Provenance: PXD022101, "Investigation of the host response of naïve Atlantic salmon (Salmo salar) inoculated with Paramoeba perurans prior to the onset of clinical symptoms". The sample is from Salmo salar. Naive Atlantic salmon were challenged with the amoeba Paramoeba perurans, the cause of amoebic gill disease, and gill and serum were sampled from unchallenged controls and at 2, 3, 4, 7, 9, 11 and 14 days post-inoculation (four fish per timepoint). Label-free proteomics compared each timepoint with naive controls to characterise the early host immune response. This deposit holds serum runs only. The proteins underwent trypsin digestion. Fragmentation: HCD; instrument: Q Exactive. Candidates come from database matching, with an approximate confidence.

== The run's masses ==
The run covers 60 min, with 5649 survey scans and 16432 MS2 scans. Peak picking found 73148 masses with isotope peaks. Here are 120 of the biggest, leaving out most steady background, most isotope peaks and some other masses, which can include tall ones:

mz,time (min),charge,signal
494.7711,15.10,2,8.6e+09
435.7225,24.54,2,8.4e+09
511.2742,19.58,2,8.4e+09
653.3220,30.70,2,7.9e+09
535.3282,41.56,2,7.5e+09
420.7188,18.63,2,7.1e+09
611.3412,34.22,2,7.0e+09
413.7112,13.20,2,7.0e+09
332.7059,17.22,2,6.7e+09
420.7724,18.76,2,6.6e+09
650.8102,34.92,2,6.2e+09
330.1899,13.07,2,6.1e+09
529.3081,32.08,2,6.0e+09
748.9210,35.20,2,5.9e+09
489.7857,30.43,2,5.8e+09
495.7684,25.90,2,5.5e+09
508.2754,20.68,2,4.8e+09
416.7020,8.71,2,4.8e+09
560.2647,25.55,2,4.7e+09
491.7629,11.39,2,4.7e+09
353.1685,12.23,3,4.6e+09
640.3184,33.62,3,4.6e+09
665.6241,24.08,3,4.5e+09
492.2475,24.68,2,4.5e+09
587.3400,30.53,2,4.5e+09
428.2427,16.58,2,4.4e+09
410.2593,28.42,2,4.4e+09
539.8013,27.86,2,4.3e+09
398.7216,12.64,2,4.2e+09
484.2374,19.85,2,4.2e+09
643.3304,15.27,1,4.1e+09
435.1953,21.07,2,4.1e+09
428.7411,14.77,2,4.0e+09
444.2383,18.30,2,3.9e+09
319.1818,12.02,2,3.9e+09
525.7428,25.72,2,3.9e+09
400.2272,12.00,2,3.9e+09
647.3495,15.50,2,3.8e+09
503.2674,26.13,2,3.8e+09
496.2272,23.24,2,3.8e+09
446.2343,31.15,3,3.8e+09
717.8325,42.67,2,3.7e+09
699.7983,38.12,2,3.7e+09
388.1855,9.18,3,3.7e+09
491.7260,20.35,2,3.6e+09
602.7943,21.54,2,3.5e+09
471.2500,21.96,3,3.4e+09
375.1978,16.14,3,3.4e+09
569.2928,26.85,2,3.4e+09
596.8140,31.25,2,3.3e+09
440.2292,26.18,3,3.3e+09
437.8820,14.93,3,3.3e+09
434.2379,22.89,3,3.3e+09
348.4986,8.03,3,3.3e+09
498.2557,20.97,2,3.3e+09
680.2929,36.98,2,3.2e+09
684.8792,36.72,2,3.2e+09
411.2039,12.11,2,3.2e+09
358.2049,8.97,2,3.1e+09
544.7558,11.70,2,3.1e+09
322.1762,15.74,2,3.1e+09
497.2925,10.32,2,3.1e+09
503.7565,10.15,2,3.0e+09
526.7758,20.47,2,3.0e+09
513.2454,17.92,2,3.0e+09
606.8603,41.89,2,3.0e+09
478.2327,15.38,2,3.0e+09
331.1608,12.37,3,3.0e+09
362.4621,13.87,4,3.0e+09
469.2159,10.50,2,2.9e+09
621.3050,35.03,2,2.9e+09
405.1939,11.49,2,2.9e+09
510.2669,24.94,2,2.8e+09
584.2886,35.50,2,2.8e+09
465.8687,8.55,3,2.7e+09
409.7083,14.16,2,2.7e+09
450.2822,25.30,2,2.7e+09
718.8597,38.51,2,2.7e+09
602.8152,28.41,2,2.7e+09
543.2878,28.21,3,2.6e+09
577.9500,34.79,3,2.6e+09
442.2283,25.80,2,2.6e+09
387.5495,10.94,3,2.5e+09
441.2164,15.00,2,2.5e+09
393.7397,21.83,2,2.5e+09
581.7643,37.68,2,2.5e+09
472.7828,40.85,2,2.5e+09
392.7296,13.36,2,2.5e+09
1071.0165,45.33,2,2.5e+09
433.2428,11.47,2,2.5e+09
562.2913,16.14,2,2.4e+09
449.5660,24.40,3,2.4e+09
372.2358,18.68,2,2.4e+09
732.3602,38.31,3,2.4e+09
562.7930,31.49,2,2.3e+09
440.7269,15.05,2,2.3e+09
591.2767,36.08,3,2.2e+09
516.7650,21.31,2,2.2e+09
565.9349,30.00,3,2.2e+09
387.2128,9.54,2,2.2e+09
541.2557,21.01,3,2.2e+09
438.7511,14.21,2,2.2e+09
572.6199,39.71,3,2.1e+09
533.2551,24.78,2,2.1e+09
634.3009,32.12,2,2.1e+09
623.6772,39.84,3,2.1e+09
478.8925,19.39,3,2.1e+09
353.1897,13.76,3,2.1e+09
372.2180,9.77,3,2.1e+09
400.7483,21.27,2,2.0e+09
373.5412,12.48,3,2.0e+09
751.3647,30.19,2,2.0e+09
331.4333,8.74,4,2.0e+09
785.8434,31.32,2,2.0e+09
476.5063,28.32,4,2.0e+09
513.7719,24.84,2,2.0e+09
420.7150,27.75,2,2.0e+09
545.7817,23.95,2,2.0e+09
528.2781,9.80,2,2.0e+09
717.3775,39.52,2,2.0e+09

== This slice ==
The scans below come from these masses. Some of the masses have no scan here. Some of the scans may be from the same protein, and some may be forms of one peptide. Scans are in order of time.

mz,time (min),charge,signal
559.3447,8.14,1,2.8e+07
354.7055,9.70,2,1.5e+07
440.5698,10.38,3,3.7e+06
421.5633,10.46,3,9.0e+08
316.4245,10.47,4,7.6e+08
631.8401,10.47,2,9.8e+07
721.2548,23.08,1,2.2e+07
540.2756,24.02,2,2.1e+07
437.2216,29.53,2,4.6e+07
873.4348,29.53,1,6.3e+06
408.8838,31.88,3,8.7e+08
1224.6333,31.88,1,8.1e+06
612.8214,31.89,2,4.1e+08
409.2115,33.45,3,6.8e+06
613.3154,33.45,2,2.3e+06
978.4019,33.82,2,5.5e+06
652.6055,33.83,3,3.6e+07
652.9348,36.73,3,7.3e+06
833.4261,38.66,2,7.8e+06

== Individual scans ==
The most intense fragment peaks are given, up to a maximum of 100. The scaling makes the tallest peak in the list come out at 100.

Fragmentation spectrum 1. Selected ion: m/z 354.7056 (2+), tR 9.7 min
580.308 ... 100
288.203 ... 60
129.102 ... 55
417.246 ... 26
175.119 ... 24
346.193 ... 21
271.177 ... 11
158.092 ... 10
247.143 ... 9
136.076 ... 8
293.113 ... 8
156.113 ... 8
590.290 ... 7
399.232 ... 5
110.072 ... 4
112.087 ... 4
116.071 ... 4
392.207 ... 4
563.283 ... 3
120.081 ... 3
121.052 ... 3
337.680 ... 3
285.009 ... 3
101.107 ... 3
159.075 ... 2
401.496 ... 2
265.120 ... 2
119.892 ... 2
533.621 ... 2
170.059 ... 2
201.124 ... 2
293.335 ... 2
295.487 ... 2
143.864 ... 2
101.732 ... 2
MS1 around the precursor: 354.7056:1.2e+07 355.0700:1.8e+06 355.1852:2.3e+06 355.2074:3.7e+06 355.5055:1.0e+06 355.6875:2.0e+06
Sequence: KGASAFK
Match confidence: uncertain
From: Ankycorbin isoform X1 (LOC106568157, A0A1S3LSA8), if the peptide is right
Peaks accounted for: 101.107 [a1] | 120.081 [immonium F] | 129.102 [y1-H2O] | 346.193 [p-NH3^2] | 563.283 [y6-NH3] | 580.308 [y6]

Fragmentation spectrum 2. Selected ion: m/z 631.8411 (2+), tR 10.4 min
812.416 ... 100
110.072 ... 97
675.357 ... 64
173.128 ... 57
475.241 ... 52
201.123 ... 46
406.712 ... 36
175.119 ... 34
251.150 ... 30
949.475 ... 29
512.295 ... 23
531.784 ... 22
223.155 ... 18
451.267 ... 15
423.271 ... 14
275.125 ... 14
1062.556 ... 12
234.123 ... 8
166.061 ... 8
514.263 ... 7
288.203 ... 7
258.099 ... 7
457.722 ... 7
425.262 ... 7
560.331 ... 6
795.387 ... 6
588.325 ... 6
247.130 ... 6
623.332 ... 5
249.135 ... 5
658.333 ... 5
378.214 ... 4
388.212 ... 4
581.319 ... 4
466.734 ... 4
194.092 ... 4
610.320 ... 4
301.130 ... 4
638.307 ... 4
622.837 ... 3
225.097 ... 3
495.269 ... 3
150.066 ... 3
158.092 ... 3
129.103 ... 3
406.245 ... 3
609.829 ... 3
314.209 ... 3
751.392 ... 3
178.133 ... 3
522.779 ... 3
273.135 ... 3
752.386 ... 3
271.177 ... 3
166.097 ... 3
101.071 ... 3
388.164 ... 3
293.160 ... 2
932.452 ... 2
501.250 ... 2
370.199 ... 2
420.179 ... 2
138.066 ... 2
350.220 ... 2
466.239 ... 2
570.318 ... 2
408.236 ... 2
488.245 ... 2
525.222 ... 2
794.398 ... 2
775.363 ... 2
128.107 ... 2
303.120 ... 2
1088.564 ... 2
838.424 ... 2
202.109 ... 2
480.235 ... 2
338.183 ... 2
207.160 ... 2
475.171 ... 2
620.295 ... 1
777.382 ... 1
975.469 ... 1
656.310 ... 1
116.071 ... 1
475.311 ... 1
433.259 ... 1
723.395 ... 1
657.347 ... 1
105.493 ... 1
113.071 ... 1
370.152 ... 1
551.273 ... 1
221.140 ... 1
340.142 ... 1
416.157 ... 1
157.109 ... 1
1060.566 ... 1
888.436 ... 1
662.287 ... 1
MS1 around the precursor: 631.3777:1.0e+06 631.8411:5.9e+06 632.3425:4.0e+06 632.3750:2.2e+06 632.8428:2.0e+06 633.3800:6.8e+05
Sequence: TVLHHYSHLR
Match confidence: secure
From: C type lectin receptor B isoform X1 (LOC100136447, A0ABM3ERE1)
Peaks accounted for: 110.072 [immonium H] | 157.109 [y1-H2O] | 158.092 [y1-NH3] | 173.128 [a2] | 175.119 [y1] | 201.123 [b2] | 223.155 [int. LH-CO] | 225.097 [int. SH] | 247.130 [int. HH-CO] | 251.150 [int. LH] | 271.177 [y2-NH3] | 273.135 [int. HY-CO] | 275.125 [int. HH] | 288.203 [y2] | 301.130 [int. HY] | 314.209 [b3] | 338.183 [y5^2] | 350.220 [int. VLH] | 370.152 [int. HYS-H2O] | 388.164 [int. HYS] | 388.212 [int. LHH] | 406.712 [y6^2] | 408.236 [y3-NH3] | 423.271 [a4] | 425.262 [y3] | 433.259 [b4-H2O] | 451.267 [b4] | 466.239 [y7-H2O^2] | 475.241 [y7^2] | 488.245 [b8^2] | 495.269 [y4-NH3] | 501.250 [int. YSHL] | 512.295 [y4] | 522.779 [y8-H2O^2] | 525.222 [int. HHYS] | 531.784 [y8^2] | 551.273 [int. LHHY] | 560.331 [a5] | 570.318 [b5-H2O] | 581.319 [y9^2] | 588.325 [b5] | 622.837 [p-H2O^2] | 623.332 [p-NH3^2] | 657.347 [y5-H2O] | 658.333 [y5-NH3] | 675.357 [y5] | 723.395 [a6] | 751.392 [b6] | 795.387 [y6-NH3] | 812.416 [y6] | 838.424 [b7] | 932.452 [y7-NH3] | 949.475 [y7] | 1060.566 [a9] | 1062.556 [y8] | 1088.564 [b9]

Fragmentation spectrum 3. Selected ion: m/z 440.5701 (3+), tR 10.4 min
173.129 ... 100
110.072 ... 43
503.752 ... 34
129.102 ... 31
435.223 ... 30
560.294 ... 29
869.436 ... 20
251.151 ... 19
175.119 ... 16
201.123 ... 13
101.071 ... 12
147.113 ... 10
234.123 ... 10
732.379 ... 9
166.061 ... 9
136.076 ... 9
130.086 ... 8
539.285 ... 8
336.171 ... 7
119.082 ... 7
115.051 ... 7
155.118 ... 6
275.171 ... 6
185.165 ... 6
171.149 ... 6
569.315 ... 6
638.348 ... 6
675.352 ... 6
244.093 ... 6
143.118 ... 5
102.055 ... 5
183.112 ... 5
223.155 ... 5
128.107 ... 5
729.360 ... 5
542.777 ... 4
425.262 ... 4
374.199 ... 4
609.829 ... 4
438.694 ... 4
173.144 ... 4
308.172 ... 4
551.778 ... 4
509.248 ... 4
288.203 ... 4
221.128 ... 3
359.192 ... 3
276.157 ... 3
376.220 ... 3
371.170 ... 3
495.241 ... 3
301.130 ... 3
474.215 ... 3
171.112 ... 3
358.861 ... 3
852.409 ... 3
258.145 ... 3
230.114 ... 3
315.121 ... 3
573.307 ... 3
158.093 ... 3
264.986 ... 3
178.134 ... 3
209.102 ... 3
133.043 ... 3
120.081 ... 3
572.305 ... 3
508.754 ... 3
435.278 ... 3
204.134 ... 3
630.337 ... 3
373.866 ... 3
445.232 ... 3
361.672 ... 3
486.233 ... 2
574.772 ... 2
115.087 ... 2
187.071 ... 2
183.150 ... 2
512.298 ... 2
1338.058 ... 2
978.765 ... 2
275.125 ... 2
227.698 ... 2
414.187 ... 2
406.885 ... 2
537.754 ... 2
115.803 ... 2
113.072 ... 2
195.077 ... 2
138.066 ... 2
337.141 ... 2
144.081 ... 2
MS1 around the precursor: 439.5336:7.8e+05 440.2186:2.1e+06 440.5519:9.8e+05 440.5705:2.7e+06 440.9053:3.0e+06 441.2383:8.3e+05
Sequence: TVLHH[Carbamidomethyl]YSHLR
Match confidence: uncertain
Runners-up: TVLHHYSH[Carbamidomethyl]LR - outside chance
Too few site-determining ions to place the modification firmly.
From: C type lectin receptor B isoform X1 (LOC100136447, A0ABM3ERE1), if the peptide is right
Peaks accounted for (best match): 110.072 [immonium H] | 136.076 [immonium Y] | 158.093 [y1-NH3] | 173.129 [a2] | 175.119 [y1] | 183.112 [b2-H2O] | 201.123 [b2] | 223.155 [int. LH-CO] | 251.151 [int. LH] | 288.203 [y2] | 336.171 [y7^3] | 373.866 [y8^3] | 406.885 [y9^3] | 425.262 [y3] | 435.223 [y6^2] | 445.232 [int. LHH[Carbamidomethyl]] | 495.241 [y7-NH3^2] | 503.752 [y7^2] | 512.298 [y4] | 551.778 [y8-NH3^2] | 560.294 [y8^2] | 609.829 [y9^2] | 675.352 [y5] | 852.409 [y6-NH3] | 869.436 [y6]

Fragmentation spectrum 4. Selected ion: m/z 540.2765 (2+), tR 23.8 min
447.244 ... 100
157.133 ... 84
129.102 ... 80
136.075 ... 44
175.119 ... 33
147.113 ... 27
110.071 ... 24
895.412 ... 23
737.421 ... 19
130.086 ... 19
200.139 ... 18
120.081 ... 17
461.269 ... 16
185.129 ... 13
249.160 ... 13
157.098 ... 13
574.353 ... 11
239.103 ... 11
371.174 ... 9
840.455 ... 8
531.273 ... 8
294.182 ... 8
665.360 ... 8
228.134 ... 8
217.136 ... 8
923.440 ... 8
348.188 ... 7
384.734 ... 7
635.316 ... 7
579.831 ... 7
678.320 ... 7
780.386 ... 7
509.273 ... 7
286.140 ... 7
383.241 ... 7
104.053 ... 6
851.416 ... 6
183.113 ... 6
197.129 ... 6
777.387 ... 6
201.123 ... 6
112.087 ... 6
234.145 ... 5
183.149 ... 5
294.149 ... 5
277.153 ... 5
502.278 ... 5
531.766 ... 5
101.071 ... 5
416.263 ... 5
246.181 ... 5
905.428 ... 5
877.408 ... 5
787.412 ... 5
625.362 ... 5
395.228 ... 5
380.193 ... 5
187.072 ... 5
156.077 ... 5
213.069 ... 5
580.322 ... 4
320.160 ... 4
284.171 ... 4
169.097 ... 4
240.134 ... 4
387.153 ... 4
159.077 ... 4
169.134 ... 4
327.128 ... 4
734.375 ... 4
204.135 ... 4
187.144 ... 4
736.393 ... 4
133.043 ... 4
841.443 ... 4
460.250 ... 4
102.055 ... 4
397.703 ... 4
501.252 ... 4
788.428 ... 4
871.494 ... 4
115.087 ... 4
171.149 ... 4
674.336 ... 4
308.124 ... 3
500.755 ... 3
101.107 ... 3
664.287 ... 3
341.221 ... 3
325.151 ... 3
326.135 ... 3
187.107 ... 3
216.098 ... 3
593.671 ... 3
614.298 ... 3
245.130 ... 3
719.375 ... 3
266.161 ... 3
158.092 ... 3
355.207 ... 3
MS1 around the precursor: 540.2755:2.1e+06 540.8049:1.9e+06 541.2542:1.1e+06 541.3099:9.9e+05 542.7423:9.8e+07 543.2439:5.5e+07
Sequence: AIDDGVNTFK
Match confidence: probable
From: T-complex protein 1 subunit theta (cct8, A0ABM3CDY5)
Peaks accounted for: 101.107 [immonium K] | 120.081 [immonium F] | 129.102 [y1-H2O] | 130.086 [y1-NH3] | 147.113 [y1] | 157.133 [a2] | 185.129 [b2] | 277.153 [y2-NH3] | 294.182 [y2] | 387.153 [int. DDGV] | 395.228 [y3] | 509.273 [y4] | 531.273 [p-H2O^2] | 665.360 [y6] | 780.386 [y7] | 877.408 [y8-H2O] | 895.412 [y8]

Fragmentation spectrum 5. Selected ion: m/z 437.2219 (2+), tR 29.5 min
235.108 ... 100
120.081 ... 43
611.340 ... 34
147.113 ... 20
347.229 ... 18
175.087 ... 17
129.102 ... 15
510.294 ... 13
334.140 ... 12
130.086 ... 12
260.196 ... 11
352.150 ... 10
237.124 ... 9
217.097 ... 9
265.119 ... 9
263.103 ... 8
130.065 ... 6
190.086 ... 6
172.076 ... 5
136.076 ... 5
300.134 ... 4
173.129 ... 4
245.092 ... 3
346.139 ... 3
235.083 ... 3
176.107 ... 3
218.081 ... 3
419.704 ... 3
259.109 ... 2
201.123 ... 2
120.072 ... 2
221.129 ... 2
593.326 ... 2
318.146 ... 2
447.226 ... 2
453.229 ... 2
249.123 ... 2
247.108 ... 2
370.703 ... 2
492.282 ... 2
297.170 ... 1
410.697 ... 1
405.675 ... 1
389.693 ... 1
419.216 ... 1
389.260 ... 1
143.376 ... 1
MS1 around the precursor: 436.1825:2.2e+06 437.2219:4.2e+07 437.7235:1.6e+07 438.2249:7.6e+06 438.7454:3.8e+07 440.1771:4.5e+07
Sequence: DFTYSLK
Match confidence: secure
From: Microfibril-associated glycoprotein 4 isoform X2 (LOC106591551, A0A1S3QFM1)
Peaks accounted for: 120.081 [immonium F] | 129.102 [y1-H2O] | 130.086 [y1-NH3] | 136.076 [immonium Y] | 147.113 [y1] | 173.129 [int. SL-CO] | 201.123 [int. SL] | 221.129 [int. FT-CO] | 235.108 [a2] | 237.124 [int. TY-CO] | 245.092 [b2-H2O] | 247.108 [int. TY-H2O] | 249.123 [int. FT] | 260.196 [y2] | 263.103 [b2] | 265.119 [int. TY] | 297.170 [y5-H2O^2] | 334.140 [int. TYS-H2O] | 346.139 [b3-H2O] | 347.229 [y3] | 352.150 [int. TYS] | 370.703 [y6-H2O^2] | 492.282 [y4-H2O] | 510.294 [y4] | 593.326 [y5-H2O] | 611.340 [y5]

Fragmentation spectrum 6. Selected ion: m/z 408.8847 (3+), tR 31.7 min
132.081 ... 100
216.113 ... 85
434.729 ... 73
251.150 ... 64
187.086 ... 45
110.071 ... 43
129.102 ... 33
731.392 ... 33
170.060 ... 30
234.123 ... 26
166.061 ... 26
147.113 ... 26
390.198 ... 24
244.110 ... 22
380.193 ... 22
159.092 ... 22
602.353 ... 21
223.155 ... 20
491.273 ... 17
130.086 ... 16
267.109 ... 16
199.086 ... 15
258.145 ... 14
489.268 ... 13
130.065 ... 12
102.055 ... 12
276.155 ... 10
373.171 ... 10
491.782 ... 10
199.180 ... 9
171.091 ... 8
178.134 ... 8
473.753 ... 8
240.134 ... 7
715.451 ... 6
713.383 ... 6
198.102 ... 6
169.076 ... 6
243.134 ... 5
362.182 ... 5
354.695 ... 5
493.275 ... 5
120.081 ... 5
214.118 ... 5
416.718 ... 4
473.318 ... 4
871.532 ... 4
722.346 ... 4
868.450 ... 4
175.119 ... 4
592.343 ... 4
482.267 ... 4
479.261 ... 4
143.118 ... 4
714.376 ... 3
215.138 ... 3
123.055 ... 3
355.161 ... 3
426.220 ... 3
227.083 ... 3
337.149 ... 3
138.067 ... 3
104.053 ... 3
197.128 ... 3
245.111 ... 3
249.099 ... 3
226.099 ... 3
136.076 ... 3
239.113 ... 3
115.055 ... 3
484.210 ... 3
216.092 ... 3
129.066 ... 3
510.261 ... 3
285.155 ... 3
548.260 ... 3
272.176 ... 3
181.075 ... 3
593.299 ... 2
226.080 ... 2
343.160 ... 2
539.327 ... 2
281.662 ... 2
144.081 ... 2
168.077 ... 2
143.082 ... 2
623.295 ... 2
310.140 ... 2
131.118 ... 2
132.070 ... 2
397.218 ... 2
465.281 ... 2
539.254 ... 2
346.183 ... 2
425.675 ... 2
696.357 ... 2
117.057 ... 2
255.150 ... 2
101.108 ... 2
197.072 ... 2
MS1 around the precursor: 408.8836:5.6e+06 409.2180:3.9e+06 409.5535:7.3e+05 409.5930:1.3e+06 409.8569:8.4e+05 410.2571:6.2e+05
Sequence: GWLHELVNEK
Match confidence: secure
From: C type lectin receptor B isoform X1 (LOC100136447, A0ABM3ERE1)
Peaks accounted for: 101.108 [immonium K] | 102.055 [immonium E] | 110.071 [immonium H] | 129.102 [y1-H2O] | 130.086 [y1-NH3] | 147.113 [y1] | 159.092 [immonium W] | 187.086 [y3-NH3^2] | 214.118 [int. VN] | 215.138 [int. EL-CO] | 216.113 [a2] | 223.155 [int. LH-CO] | 226.099 [b2-H2O] | 239.113 [int. HE-CO] | 243.134 [int. EL] | 244.110 [b2] | 249.099 [int. HE-H2O] | 251.150 [int. LH] | 258.145 [y2-H2O] | 267.109 [int. HE] | 276.155 [y2] | 343.160 [int. VNE] | 362.182 [int. LHE-H2O] | 373.171 [y3-NH3] | 380.193 [int. LHE] | 390.198 [y3] | 426.220 [y7-NH3^2] | 434.729 [y7^2] | 479.261 [int. HELV] | 482.267 [y8-H2O^2] | 489.268 [y4] | 491.273 [y8^2] | 493.275 [int. LHEL] | 602.353 [y5] | 623.295 [b5] | 713.383 [y6-H2O] | 714.376 [y6-NH3] | 731.392 [y6] | 868.450 [y7]

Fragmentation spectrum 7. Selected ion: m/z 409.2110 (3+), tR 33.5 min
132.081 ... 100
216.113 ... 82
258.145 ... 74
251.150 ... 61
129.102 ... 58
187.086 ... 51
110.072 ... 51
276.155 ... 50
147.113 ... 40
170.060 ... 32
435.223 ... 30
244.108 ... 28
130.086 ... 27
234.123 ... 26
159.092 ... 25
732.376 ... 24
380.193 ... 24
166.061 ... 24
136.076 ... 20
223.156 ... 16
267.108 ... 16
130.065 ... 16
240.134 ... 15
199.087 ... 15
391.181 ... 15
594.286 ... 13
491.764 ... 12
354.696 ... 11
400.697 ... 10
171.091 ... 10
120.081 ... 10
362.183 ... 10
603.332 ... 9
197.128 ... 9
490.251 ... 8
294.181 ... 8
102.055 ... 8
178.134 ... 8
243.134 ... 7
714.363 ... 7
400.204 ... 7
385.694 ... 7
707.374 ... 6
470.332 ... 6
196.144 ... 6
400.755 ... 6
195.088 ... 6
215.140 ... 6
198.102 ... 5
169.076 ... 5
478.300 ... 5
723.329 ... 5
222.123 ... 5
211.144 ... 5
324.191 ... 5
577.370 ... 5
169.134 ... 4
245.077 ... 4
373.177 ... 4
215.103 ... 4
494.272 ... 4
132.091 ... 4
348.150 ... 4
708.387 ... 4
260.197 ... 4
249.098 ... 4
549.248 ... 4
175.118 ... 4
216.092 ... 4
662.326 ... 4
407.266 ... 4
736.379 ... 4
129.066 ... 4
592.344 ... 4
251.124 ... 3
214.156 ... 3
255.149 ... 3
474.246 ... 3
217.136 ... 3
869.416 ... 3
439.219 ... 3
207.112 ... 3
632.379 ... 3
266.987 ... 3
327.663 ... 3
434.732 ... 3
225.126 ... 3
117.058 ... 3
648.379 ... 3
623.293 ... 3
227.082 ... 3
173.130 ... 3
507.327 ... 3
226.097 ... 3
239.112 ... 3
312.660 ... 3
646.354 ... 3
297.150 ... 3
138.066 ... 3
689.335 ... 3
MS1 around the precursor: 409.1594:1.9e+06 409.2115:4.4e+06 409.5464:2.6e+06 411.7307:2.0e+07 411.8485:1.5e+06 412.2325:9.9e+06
Compared with scan 6, the neutral mass is about 0.98 Da heavier. The peaks in common include scan 6's b2, b5, y1 and y2. Shifted by that mass, divided by the ion's charge: that scan's y3 to 391.181, y4 to 490.251, y5 to 603.332, y6 to 732.376, y7^2 to 435.223.
Sequence: GWLHELVN[Deamidated]EK
Match confidence: secure
From: C type lectin receptor B isoform X1 (LOC100136447, A0ABM3ERE1)
Peaks accounted for: 102.055 [immonium E] | 110.072 [immonium H] | 129.102 [y1-H2O] | 130.086 [y1-NH3] | 147.113 [y1] | 159.092 [immonium W] | 215.103 [int. VN[Deamidated]] | 215.140 [int. EL-CO] | 216.113 [a2] | 223.156 [int. LH-CO] | 225.126 [int. EL-H2O] | 226.097 [b2-H2O] | 239.112 [int. HE-CO] | 243.134 [int. EL] | 244.108 [b2] | 245.077 [int. N[Deamidated]E] | 249.098 [int. HE-H2O] | 251.150 [int. LH] | 258.145 [y2-H2O] | 267.108 [int. HE] | 276.155 [y2] | 362.183 [int. LHE-H2O] | 380.193 [int. LHE] | 391.181 [y3] | 435.223 [y7^2] | 490.251 [y4] | 491.764 [y8^2] | 603.332 [y5] | 623.293 [b5] | 708.387 [a6] | 714.363 [y6-H2O] | 732.376 [y6] | 736.379 [b6]

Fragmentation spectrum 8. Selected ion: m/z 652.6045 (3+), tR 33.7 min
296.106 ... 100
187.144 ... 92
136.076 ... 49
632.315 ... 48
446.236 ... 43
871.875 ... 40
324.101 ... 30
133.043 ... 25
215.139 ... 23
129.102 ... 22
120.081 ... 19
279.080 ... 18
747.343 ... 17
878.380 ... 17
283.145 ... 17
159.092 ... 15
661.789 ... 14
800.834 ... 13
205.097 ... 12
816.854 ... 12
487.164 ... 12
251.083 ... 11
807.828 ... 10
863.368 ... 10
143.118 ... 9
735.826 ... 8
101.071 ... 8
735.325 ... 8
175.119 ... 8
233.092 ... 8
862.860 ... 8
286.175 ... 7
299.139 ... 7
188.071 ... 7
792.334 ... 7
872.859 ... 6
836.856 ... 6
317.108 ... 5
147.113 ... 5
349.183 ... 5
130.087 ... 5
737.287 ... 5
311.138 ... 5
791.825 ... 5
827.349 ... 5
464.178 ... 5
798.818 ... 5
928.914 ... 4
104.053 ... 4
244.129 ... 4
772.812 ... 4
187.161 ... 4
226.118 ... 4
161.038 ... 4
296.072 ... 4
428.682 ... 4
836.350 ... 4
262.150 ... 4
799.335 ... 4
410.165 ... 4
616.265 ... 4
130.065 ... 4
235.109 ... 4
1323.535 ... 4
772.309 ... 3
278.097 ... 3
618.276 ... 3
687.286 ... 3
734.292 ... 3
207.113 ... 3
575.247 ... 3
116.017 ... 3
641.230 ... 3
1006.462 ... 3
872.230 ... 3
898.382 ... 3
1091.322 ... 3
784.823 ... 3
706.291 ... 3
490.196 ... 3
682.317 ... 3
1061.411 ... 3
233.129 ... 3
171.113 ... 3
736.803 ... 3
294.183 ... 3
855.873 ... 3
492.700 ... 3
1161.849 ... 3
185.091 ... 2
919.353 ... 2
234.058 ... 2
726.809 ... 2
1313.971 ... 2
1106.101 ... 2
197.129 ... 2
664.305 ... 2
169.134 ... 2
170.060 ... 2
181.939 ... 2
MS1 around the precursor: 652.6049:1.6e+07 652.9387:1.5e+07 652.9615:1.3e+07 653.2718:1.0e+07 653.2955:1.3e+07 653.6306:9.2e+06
Sequence: C[Carbamidomethyl]YYFSNDKMDWPSSR
Match confidence: secure
From: C type lectin receptor B isoform X1 (LOC100136447, A0ABM3ERE1)
Peaks accounted for: 104.053 [immonium M] | 120.081 [immonium F] | 133.043 [a1] | 136.076 [immonium Y] | 159.092 [immonium W] | 175.119 [y1] | 185.091 [int. PS] | 207.113 [int. FS-CO] | 235.109 [int. FS] | 244.129 [int. DK] | 262.150 [y2] | 283.145 [int. YF-CO] | 296.106 [a2] | 311.138 [int. YF] | 317.108 [int. SND] | 324.101 [b2] | 349.183 [y3] | 446.236 [y4] | 464.178 [int. FSND] | 487.164 [b3] | 490.196 [int. DKMD] | 618.276 [y10^2] | 632.315 [y5] | 661.789 [y11^2] | 726.809 [y12-NH3^2] | 735.325 [y12^2] | 735.826 [y12^2 isotope] | 747.343 [y6] | 816.854 [y13^2] | 878.380 [y7] | 898.382 [y14^2] | 1061.411 [b8-NH3]

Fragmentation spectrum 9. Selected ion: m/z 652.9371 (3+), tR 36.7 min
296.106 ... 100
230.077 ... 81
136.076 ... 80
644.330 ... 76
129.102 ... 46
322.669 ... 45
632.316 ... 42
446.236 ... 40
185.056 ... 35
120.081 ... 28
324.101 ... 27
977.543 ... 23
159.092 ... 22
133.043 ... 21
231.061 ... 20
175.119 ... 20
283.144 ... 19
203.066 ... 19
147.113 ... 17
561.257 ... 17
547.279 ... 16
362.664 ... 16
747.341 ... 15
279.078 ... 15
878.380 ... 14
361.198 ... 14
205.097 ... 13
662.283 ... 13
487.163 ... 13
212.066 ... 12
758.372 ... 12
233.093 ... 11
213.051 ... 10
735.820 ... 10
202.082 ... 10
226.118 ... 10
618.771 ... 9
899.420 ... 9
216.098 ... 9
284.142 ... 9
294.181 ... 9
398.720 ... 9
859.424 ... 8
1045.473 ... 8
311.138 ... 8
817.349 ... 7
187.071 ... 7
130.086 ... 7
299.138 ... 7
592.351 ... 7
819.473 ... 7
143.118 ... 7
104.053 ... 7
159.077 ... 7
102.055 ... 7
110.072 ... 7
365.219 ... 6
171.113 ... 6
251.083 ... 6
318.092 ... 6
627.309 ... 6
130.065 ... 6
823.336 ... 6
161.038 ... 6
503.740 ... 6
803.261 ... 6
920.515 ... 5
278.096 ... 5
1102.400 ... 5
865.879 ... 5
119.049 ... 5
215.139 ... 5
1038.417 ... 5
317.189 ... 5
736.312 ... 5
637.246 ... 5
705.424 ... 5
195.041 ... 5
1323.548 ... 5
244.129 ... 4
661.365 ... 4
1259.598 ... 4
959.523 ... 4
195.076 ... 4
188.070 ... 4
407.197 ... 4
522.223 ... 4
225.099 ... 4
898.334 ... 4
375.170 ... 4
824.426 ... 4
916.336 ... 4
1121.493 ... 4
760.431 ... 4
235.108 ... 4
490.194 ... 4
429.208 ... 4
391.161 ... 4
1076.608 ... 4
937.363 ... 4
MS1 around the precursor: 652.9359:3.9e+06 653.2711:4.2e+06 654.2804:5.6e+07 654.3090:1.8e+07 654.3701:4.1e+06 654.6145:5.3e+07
Relative to scan 8, this peptide measures about 1.00 Da heavier. Shared peaks include scan 8's b2, b3, y1, y4, y5, y6 and y7. Shifted by that mass, divided by the ion's charge: that scan's y10^2 to 618.771, y11^2 to 662.283, y12^2 to 735.820, y13^2 to 817.349.
Sequence: C[Carbamidomethyl]YYFSN[Deamidated]DKMDWPSSR
Match confidence: secure
From: C type lectin receptor B isoform X1 (LOC100136447, A0ABM3ERE1)
Peaks accounted for: 104.053 [immonium M] | 120.081 [immonium F] | 133.043 [a1] | 136.076 [immonium Y] | 159.092 [immonium W] | 175.119 [y1] | 296.106 [a2] | 318.092 [int. SN[Deamidated]D] | 324.101 [b2] | 375.170 [int. DKM] | 429.208 [y4-NH3] | 446.236 [y4] | 487.163 [b3] | 490.194 [int. N[Deamidated]DKM] | 503.740 [y8^2] | 561.257 [y9^2] | 618.771 [y10^2] | 632.316 [y5] | 662.283 [y11^2] | 735.820 [y12^2] | 747.341 [y6] | 817.349 [y13^2] | 878.380 [y7] | 1121.493 [y9] | 1323.548 [y11]

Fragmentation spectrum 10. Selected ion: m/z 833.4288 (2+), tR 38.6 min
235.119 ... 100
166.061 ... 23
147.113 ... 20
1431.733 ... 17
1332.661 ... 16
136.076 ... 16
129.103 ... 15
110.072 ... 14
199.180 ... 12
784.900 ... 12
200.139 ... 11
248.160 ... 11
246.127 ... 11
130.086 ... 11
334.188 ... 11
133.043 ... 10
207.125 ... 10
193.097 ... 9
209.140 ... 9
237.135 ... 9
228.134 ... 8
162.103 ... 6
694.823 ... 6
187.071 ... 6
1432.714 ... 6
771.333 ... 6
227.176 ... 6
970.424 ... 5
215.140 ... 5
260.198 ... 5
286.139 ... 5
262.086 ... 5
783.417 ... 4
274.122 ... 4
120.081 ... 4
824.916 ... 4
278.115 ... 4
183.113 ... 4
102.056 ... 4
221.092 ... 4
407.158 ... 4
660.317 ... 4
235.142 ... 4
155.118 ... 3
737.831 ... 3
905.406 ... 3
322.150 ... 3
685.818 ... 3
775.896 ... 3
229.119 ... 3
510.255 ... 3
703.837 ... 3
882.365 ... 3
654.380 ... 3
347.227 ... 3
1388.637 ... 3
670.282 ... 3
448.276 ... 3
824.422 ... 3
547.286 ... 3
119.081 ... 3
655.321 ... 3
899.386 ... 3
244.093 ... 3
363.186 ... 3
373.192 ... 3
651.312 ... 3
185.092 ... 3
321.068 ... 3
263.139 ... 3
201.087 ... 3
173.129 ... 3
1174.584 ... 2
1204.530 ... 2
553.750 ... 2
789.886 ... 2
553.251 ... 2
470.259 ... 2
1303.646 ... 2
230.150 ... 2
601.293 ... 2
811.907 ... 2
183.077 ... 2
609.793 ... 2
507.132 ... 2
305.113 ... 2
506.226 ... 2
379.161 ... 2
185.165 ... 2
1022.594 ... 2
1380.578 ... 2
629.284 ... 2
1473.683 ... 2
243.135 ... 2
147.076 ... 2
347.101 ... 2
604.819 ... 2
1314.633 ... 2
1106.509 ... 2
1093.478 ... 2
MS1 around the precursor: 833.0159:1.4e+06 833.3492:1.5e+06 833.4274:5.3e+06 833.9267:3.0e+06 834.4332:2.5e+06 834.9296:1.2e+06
Sequence: unassigned
A peptide near this m/z would explain some peaks: GYGEVLTTC[Carbamidomethyl]C[Carbamidomethyl]GEAEAQTC[Carbamidomethyl]FDTK (3+), giving 147.113 [y1] | 221.092 [b2] | 248.160 [y2] | 278.115 [b3] | 363.186 [y3] | 407.158 [b4] | 506.226 [b5] | 510.255 [y4] | 670.282 [y5] | 771.333 [y6] | 970.424 [y8]

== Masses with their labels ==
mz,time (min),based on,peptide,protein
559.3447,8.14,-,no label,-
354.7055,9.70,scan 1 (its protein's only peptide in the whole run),KGASAFK (uncertain),"Ankycorbin isoform X1 (A0A1S3LSA8), if the peptide is right (rests on one peptide)"
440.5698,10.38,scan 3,TVLHH[Carbamidomethyl]YSHLR (only a guess),"C type lectin receptor B isoform X1 (A0ABM3ERE1), if the peptide is right"
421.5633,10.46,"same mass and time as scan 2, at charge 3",TVLHHYSHLR,C type lectin receptor B isoform X1 (A0ABM3ERE1)
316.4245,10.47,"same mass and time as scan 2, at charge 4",TVLHHYSHLR,C type lectin receptor B isoform X1 (A0ABM3ERE1)
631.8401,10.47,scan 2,TVLHHYSHLR,C type lectin receptor B isoform X1 (A0ABM3ERE1)
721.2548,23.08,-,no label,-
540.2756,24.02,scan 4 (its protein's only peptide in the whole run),AIDDGVNTFK,cct8 (rests on one peptide)
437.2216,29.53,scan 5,DFTYSLK,Microfibril-associated glycoprotein 4 isoform X2 (A0A1S3QFM1)
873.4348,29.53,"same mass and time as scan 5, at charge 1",DFTYSLK,Microfibril-associated glycoprotein 4 isoform X2 (A0A1S3QFM1)
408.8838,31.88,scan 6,GWLHELVNEK,C type lectin receptor B isoform X1 (A0ABM3ERE1)
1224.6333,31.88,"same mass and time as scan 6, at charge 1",GWLHELVNEK,C type lectin receptor B isoform X1 (A0ABM3ERE1)
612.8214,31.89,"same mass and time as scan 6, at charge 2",GWLHELVNEK,C type lectin receptor B isoform X1 (A0ABM3ERE1)
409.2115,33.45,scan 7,GWLHELVN[Deamidated]EK,C type lectin receptor B isoform X1 (A0ABM3ERE1)
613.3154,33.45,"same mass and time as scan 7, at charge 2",GWLHELVN[Deamidated]EK,C type lectin receptor B isoform X1 (A0ABM3ERE1)
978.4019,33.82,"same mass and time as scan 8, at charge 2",C[Carbamidomethyl]YYFSNDKMDWPSSR,C type lectin receptor B isoform X1 (A0ABM3ERE1)
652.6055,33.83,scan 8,C[Carbamidomethyl]YYFSNDKMDWPSSR,C type lectin receptor B isoform X1 (A0ABM3ERE1)
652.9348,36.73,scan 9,C[Carbamidomethyl]YYFSN[Deamidated]DKMDWPSSR,C type lectin receptor B isoform X1 (A0ABM3ERE1)
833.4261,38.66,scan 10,no label,-

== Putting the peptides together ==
- Scans 2, 6, 7, 8 and 9: 3 peptides of C type lectin receptor B isoform X1 (LOC100136447, A0ABM3ERE1). These scans cover residues 84-93 and 116-140 of its 255 residues. Scan 3 may belong here too.